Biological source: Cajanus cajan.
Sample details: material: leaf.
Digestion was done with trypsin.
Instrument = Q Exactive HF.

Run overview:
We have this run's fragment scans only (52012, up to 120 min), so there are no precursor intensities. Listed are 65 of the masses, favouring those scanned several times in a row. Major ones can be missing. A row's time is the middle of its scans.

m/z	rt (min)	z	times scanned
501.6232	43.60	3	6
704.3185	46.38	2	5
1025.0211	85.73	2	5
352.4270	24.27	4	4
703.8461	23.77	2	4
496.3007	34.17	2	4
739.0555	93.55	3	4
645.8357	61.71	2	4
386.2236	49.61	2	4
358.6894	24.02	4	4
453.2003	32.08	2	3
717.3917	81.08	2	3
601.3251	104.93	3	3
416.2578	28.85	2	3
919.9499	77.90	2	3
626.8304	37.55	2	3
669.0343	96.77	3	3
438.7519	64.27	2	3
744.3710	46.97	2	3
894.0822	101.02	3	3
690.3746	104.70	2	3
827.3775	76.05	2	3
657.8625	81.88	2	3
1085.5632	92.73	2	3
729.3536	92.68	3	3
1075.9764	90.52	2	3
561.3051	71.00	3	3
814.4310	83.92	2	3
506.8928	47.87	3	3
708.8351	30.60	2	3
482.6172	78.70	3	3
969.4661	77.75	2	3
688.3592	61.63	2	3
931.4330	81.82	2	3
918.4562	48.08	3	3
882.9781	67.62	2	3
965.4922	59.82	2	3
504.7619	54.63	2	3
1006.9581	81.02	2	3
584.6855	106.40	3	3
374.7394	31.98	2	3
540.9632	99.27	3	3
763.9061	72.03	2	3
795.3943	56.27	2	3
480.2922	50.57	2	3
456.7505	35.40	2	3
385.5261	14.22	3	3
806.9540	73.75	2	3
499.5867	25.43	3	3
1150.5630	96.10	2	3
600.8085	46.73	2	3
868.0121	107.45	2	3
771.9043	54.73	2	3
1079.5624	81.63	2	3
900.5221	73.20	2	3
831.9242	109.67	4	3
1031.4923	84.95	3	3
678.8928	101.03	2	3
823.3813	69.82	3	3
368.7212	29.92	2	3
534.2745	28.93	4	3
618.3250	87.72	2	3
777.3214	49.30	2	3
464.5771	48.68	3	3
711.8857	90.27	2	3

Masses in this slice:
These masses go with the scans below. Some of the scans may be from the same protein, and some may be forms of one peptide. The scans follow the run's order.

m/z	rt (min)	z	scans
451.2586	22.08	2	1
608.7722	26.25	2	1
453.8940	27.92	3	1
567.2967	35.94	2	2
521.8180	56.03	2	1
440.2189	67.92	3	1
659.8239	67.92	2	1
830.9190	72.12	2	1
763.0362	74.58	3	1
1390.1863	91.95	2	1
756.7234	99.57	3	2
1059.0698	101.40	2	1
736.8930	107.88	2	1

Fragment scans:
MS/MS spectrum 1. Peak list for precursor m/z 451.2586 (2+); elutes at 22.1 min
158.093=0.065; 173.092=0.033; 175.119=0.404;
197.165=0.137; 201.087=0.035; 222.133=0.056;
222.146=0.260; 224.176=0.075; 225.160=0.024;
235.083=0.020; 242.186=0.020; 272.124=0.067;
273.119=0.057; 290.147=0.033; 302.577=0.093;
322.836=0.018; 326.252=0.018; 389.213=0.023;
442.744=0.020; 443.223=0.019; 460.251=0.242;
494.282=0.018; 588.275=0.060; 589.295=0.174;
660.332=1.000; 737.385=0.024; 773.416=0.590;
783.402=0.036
Call: KLAEAVDR
Posterior probability: 0.99
Source protein: E1 ubiquitin-activating enzyme (KK1_042534, A0A151R178)
Labelled peaks: 175.119 y1, 290.147 y2, 389.213 y3, 460.251 y4, 589.295 y5, 660.332 y6, 773.416 y7, 242.186 b2, 158.093 y1-NH3, 273.119 y2-NH3, 443.223 y4-NH3, 224.176 b2-H2O, 225.160 b2-NH3, 442.744 prec-NH3²⁺, 173.092 int. AE-CO, 201.087 int. AE, 272.124 int. AEA

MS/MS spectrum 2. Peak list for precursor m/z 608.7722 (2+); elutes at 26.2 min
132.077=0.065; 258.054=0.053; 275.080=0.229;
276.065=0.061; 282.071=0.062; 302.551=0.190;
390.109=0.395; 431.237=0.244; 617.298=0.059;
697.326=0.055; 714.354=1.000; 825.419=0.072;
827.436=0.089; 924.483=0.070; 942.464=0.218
Call: NC[Carbamidomethyl]DIPADQQR
Posterior probability: 0.99
Source protein: Ubiquilin-1 (KK1_012860, A0A151THR2)
Labelled peaks: 431.237 y3, 617.298 y5, 714.354 y6, 827.436 y7, 942.464 y8, 275.080 b2, 390.109 b3, 697.326 y6-NH3, 258.054 b2-NH3, 276.065 int. C[Carbamidomethyl]D

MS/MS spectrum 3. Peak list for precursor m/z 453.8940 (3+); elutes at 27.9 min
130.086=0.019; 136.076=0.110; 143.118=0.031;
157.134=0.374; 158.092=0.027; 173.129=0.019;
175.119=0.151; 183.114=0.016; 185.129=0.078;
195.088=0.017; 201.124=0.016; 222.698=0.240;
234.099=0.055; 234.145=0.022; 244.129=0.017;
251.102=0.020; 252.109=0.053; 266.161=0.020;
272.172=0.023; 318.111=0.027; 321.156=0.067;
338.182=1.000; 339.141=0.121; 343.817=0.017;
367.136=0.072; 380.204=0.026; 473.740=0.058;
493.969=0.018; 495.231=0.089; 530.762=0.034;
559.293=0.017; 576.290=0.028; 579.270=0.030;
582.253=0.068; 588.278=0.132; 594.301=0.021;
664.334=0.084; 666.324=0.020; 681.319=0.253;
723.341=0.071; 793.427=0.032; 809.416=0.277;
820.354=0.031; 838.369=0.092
Call: ALDGGHKVEDYR
Posterior probability: 0.99
Source protein: E1 ubiquitin-activating enzyme (KK1_042534, A0A151R178)
Labelled peaks: 175.119 y1, 338.182 y2, 582.253 y4, 681.319 y5, 809.416 y6, 473.740 y7²⁺, 530.762 y9²⁺, 588.278 y10²⁺, 185.129 b2, 158.092 y1-NH3, 321.156 y2-NH3, 579.270 y10-H2O²⁺, 157.134 a2, 195.088 int. GH, 252.109 int. GGH, 266.161 int. HK, 367.136 int. DGGH, 380.204 int. GGHK, 136.076 imm(Y)

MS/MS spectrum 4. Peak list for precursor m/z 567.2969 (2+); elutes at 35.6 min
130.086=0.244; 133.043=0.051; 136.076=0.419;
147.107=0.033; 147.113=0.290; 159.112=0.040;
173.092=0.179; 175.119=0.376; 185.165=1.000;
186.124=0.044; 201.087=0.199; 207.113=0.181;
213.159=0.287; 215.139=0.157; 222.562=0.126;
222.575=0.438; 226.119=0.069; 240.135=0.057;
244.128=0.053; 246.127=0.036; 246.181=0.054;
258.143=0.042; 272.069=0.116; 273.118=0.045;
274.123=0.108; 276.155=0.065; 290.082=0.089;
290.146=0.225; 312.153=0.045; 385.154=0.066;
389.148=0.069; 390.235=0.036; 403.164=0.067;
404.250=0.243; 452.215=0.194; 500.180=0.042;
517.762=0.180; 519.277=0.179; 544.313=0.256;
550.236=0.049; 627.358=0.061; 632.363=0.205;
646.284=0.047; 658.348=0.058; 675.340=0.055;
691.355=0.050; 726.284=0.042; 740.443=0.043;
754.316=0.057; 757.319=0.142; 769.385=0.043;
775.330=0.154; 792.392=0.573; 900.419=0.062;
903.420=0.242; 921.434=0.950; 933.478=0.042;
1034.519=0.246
Call: VLEC[Carbamidomethyl]LDKEK
Posterior probability: 0.99
Source protein: E1 ubiquitin-activating enzyme (KK1_042534, A0A151R178)
Labelled peaks: 147.113 y1, 276.155 y2, 404.250 y3, 519.277 y4, 632.363 y5, 792.392 y6, 921.434 y7, 1034.519 y8, 517.762 y8²⁺, 213.159 b2, 130.086 y1-NH3, 258.143 y2-H2O, 903.420 y7-H2O, 452.215 y7-H2O²⁺, 185.165 a2, 244.128 int. DK, 246.127 int. C[Carbamidomethyl]L-CO, 272.069 int. EC[Carbamidomethyl]-H2O, 274.123 int. C[Carbamidomethyl]L, 290.082 int. EC[Carbamidomethyl], 385.154 int. LEC[Carbamidomethyl]-H2O, 389.148 int. C[Carbamidomethyl]LD, 403.164 int. LEC[Carbamidomethyl], 133.043 imm(C(cam))

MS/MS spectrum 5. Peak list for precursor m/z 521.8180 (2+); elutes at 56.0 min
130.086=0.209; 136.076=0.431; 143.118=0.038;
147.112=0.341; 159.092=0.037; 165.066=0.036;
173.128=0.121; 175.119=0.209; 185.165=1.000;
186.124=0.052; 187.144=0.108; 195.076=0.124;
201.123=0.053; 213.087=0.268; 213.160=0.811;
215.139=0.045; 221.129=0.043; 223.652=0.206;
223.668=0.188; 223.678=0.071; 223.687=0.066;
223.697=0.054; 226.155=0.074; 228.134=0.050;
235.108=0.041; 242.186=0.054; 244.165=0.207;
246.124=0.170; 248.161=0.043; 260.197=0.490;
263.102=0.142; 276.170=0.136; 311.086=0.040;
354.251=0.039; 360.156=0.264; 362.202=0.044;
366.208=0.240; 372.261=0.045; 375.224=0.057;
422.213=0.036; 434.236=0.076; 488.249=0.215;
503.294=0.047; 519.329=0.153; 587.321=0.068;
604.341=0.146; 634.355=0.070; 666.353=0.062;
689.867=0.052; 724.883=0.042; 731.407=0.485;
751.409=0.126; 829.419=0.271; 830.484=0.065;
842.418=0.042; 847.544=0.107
Call: VIVPDFKPK
Posterior probability: 0.99
Source protein: E1 ubiquitin-activating enzyme (KK1_042534, A0A151R178)
Labelled peaks: 147.112 y1, 244.165 y2, 372.261 y3, 519.329 y4, 634.355 y5, 731.407 y6, 366.208 y6²⁺, 830.484 y7, 213.160 b2, 130.086 y1-NH3, 226.155 y2-H2O, 354.251 y3-H2O, 185.165 a2, 213.087 int. PD, 235.108 int. DF-CO, 263.102 int. DF, 276.170 int. FK, 360.156 int. PDF, 488.249 int. PDFK

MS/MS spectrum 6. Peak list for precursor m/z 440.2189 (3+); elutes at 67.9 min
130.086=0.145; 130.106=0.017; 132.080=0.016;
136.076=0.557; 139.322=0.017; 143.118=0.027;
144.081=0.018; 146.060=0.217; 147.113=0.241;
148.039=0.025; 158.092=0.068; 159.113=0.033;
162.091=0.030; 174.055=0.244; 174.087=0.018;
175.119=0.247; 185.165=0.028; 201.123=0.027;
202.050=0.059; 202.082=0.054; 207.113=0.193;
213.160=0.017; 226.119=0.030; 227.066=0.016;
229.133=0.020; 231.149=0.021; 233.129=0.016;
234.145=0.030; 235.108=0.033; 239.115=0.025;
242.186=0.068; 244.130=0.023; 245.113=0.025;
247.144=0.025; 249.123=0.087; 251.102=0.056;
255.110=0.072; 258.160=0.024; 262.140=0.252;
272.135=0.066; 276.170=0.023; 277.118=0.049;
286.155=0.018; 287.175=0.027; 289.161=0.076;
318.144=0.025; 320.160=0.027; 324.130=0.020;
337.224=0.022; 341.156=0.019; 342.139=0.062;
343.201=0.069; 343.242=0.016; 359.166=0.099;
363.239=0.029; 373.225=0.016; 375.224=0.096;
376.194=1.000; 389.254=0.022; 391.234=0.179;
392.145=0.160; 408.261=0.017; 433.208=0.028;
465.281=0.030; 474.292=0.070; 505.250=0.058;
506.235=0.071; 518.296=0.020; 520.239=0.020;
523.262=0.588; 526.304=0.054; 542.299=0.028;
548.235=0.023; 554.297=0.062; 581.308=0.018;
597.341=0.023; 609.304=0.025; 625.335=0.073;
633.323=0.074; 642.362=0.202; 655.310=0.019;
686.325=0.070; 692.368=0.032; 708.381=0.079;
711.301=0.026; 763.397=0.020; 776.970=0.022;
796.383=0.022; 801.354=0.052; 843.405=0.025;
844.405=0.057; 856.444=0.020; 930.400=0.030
Call: LKFEDYFSNR
Posterior probability: 0.99
Source protein: E1 ubiquitin-activating enzyme (KK1_042534, A0A151R178)
Labelled peaks: 175.119 y1, 289.161 y2, 376.194 y3, 523.262 y4, 686.325 y5, 801.354 y6, 930.400 y7, 242.186 b2, 389.254 b3, 518.296 b4, 633.323 b5, 796.383 b6, 158.092 y1-NH3, 272.135 y2-NH3, 359.166 y3-NH3, 505.250 y4-H2O, 506.235 y4-NH3, 174.087 int. SN-CO, 202.082 int. SN, 207.113 int. FS-CO, 235.108 int. FS, 249.123 int. FE-CO, 276.170 int. KF, 277.118 int. FE, 392.145 int. FED, 520.239 int. KFED, 136.076 imm(Y)

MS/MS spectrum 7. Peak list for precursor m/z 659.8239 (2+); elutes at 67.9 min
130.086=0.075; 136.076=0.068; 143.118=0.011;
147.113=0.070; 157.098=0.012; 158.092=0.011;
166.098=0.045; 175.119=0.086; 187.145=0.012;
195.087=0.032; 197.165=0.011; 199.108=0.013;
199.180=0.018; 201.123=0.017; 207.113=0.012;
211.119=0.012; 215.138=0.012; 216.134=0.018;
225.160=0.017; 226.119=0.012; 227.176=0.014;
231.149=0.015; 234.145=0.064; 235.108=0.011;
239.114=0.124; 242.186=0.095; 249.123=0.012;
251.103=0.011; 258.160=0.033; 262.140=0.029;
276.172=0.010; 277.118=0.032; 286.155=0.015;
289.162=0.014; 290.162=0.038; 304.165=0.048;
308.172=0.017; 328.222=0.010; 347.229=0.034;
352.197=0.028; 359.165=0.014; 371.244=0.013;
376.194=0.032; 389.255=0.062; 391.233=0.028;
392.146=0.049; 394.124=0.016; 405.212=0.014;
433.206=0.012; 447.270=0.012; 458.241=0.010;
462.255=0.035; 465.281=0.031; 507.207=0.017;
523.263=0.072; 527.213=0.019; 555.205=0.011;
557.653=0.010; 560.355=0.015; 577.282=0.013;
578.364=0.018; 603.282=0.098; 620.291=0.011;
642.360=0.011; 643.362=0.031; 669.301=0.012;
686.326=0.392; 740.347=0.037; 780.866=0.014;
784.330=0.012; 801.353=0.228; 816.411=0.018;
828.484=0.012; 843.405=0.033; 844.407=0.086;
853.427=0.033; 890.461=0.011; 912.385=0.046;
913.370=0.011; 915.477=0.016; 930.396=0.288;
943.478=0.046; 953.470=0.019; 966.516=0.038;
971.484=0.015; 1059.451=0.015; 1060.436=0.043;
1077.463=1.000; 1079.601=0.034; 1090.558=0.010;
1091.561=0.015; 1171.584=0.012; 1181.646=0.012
The same neutral mass as scan 6, at another charge and at about the same time. Shared peaks include scan 6's b3, y1, y2, y3, y4, y5, y6 and y7.
Call: LKFEDYFSNR
Posterior probability: 0.99
Source protein: E1 ubiquitin-activating enzyme (KK1_042534, A0A151R178)
Labelled peaks: 175.119 y1, 289.162 y2, 376.194 y3, 523.263 y4, 686.326 y5, 801.353 y6, 930.396 y7, 1077.463 y8, 603.282 y9²⁺, 242.186 b2, 389.255 b3, 158.092 y1-NH3, 359.165 y3-NH3, 669.301 y5-NH3, 784.330 y6-NH3, 912.385 y7-H2O, 913.370 y7-NH3, 1059.451 y8-H2O, 1060.436 y8-NH3, 225.160 b2-NH3, 371.244 b3-H2O, 207.113 int. FS-CO, 235.108 int. FS, 249.123 int. FE-CO, 276.172 int. KF, 277.118 int. FE, 392.146 int. FED, 405.212 int. KFE, 555.205 int. FEDY, 136.076 imm(Y)

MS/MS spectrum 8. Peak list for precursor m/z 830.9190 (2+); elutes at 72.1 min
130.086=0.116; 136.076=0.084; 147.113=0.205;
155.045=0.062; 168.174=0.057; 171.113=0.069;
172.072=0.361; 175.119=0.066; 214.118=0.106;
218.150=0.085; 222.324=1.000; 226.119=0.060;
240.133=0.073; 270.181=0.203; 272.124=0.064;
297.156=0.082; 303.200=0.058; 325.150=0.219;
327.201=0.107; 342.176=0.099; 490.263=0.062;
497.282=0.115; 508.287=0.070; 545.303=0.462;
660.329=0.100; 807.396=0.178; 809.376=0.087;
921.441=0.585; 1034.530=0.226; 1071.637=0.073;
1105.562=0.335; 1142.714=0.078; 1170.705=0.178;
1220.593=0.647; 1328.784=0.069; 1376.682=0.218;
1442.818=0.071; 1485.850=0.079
Call: GNLGVDAINFDGGQGVK
Posterior probability: 0.99
Source protein: Aspartic proteinase nepenthesin-2 (KK1_045954, A0A151QSB9)
Labelled peaks: 147.113 y1, 303.200 y3, 545.303 y6, 660.329 y7, 807.396 y8, 921.441 y9, 1034.530 y10, 1105.562 y11, 1220.593 y12, 1376.682 y14, 172.072 b2, 342.176 b4, 130.086 y1-NH3, 155.045 b2-NH3, 325.150 b4-NH3, 171.113 int. LG, 270.181 int. LGV, 272.124 int. GVD

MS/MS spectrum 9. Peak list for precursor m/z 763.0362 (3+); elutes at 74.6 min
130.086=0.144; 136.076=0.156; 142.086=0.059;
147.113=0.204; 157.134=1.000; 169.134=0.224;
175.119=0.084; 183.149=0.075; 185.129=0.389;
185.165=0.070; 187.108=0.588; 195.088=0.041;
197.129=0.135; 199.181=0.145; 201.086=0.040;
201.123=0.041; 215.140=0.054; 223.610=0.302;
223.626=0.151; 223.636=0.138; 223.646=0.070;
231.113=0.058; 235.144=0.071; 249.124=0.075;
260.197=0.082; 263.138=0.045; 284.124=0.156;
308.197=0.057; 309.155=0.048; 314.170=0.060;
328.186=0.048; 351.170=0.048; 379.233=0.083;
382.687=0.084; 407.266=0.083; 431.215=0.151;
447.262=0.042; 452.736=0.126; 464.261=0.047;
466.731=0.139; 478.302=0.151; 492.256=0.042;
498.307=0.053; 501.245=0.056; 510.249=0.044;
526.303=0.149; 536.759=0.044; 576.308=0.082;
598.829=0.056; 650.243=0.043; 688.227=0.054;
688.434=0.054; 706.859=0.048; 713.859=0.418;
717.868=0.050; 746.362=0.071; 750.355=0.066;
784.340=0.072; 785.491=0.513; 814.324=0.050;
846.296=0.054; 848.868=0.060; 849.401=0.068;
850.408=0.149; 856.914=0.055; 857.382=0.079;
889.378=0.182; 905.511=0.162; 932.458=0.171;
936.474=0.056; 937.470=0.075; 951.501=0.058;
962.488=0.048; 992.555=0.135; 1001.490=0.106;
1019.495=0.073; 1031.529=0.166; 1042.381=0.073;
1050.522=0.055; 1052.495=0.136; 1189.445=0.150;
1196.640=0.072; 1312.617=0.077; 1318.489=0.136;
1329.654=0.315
Call: AIEFNDYC[Carbamidomethyl]HSHQPPIAFIK
Posterior probability: 0.99
Source protein: E1 ubiquitin-activating enzyme (KK1_042534, A0A151R178)
Labelled peaks: 147.113 y1, 260.197 y2, 407.266 y3, 478.302 y4, 688.434 y6, 785.491 y7, 717.868 y12²⁺, 856.914 y14²⁺, 185.129 b2, 314.170 b3, 848.868 b14²⁺, 130.086 y1-NH3, 157.134 a2, 308.197 int. PPI, 379.233 int. PPIA, 526.303 int. PPIAF, 136.076 imm(Y)

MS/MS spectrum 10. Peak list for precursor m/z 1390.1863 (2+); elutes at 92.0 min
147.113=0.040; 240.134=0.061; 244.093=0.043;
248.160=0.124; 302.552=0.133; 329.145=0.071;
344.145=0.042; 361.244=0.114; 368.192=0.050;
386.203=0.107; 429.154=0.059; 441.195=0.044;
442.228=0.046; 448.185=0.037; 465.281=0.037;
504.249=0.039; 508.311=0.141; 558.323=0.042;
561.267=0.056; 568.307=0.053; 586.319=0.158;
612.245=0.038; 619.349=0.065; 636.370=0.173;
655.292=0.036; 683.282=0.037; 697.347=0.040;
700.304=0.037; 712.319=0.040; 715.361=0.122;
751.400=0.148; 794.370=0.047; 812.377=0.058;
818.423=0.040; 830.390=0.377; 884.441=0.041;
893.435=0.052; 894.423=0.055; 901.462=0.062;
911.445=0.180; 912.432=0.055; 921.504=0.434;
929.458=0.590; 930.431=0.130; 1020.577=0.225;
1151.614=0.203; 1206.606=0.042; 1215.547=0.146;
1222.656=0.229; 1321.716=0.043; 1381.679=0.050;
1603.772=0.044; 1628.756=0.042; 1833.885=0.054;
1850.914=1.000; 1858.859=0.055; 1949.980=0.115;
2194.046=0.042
Call: no reliable match

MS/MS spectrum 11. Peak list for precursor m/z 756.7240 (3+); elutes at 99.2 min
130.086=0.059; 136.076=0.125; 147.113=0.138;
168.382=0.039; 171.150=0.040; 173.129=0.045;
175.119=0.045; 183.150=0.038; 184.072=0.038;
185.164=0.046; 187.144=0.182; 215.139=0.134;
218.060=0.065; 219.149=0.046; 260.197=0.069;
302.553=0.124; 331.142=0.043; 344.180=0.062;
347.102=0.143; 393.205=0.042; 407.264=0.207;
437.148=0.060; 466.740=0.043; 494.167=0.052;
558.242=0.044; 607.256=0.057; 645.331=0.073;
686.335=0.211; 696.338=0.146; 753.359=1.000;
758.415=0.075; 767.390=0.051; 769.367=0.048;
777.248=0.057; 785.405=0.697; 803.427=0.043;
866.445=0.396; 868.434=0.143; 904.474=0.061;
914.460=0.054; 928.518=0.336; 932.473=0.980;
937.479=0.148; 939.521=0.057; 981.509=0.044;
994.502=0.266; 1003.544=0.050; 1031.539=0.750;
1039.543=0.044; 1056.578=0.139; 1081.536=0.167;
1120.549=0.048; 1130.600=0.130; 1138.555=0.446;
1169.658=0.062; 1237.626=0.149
Call: KLEDAEVFVVGSGALGC[Carbamidomethyl]EFLK
Posterior probability: 0.99
Source protein: E1 ubiquitin-activating enzyme (KK1_042534, A0A151R178)
Labelled peaks: 147.113 y1, 260.197 y2, 407.264 y3, 696.338 y5, 753.359 y6, 866.445 y7, 937.479 y8, 994.502 y9, 1081.536 y10, 1138.555 y11, 1237.626 y12, 686.335 b6, 785.405 b7, 393.205 b7²⁺, 932.473 b8, 466.740 b8²⁺, 1031.539 b9, 1130.600 b10, 130.086 y1-NH3, 1120.549 y11-H2O, 767.390 b7-H2O, 914.460 b8-H2O, 904.474 a8, 1003.544 a9, 218.060 int. GC[Carbamidomethyl], 331.142 int. LGC[Carbamidomethyl], 347.102 int. GC[Carbamidomethyl]E, 437.148 int. C[Carbamidomethyl]EF, 494.167 int. GC[Carbamidomethyl]EF

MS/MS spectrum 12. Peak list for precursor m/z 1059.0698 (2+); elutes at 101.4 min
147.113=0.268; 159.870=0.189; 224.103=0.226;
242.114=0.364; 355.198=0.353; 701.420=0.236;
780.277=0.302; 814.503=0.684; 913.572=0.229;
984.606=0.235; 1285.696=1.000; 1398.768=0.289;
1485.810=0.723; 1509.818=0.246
Call: ATSLSTASIDDAAVINDLIVK
Posterior probability: 0.90
Source protein: E1 ubiquitin-activating enzyme (KK1_042534, A0A151R178)
Labelled peaks: 147.113 y1, 701.420 y6, 814.503 y7, 913.572 y8, 984.606 y9, 1285.696 y12, 1398.768 y13, 1485.810 y14, 242.114 b3-H2O, 355.198 b4-H2O

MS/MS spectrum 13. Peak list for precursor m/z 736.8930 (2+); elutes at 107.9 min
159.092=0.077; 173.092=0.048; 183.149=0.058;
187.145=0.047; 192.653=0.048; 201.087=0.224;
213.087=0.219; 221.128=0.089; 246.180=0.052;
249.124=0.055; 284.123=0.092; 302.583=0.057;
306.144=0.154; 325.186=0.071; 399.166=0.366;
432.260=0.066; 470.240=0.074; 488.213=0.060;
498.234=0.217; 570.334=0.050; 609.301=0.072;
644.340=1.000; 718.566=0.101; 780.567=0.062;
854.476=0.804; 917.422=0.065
Call: AETFGIPIPDWVK
Posterior probability: 0.90
Source protein: E1 ubiquitin-activating enzyme (KK1_042534, A0A151R178)
Labelled peaks: 246.180 y2, 432.260 y3, 644.340 y5, 854.476 y7, 201.087 b2, 284.123 b3-H2O, 488.213 b5-H2O, 173.092 a2, 213.087 int. PD, 221.128 int. TF-CO, 249.124 int. TF, 306.144 int. TFG, 399.166 int. PDW, 498.234 int. PDWV, 609.301 int. PIPDW, 159.092 imm(W)

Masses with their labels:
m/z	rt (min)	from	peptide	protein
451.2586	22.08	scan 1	KLAEAVDR	E1 ubiquitin-activating enzyme (A0A151R178)
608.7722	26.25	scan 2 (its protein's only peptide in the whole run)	NC[Carbamidomethyl]DIPADQQR	Ubiquilin-1 (A0A151THR2) (rests on one peptide)
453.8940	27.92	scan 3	ALDGGHKVEDYR	E1 ubiquitin-activating enzyme (A0A151R178)
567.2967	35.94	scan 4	VLEC[Carbamidomethyl]LDKEK	E1 ubiquitin-activating enzyme (A0A151R178)
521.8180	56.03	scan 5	VIVPDFKPK	E1 ubiquitin-activating enzyme (A0A151R178)
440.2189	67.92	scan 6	LKFEDYFSNR	E1 ubiquitin-activating enzyme (A0A151R178)
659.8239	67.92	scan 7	LKFEDYFSNR	E1 ubiquitin-activating enzyme (A0A151R178)
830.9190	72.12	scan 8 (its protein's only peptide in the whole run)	GNLGVDAINFDGGQGVK	Aspartic proteinase nepenthesin-2 (A0A151QSB9) (rests on one peptide)
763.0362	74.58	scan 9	AIEFNDYC[Carbamidomethyl]HSHQPPIAFIK	E1 ubiquitin-activating enzyme (A0A151R178)
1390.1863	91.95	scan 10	no label	-
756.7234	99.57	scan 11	KLEDAEVFVVGSGALGC[Carbamidomethyl]EFLK	E1 ubiquitin-activating enzyme (A0A151R178)
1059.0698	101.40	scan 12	ATSLSTASIDDAAVINDLIVK	E1 ubiquitin-activating enzyme (A0A151R178)
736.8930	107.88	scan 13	AETFGIPIPDWVK	E1 ubiquitin-activating enzyme (A0A151R178)

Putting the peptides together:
- Scans 1, 3, 4, 5, 6, 7, 9, 11, 12 and 13: 9 peptides of E1 ubiquitin-activating enzyme (KK1_042534, A0A151R178). These scans cover residues 226-244, 479-499, 705-713, 726-735, 787-799, 803-819, 830-850 and 932-943 of its 1069 residues.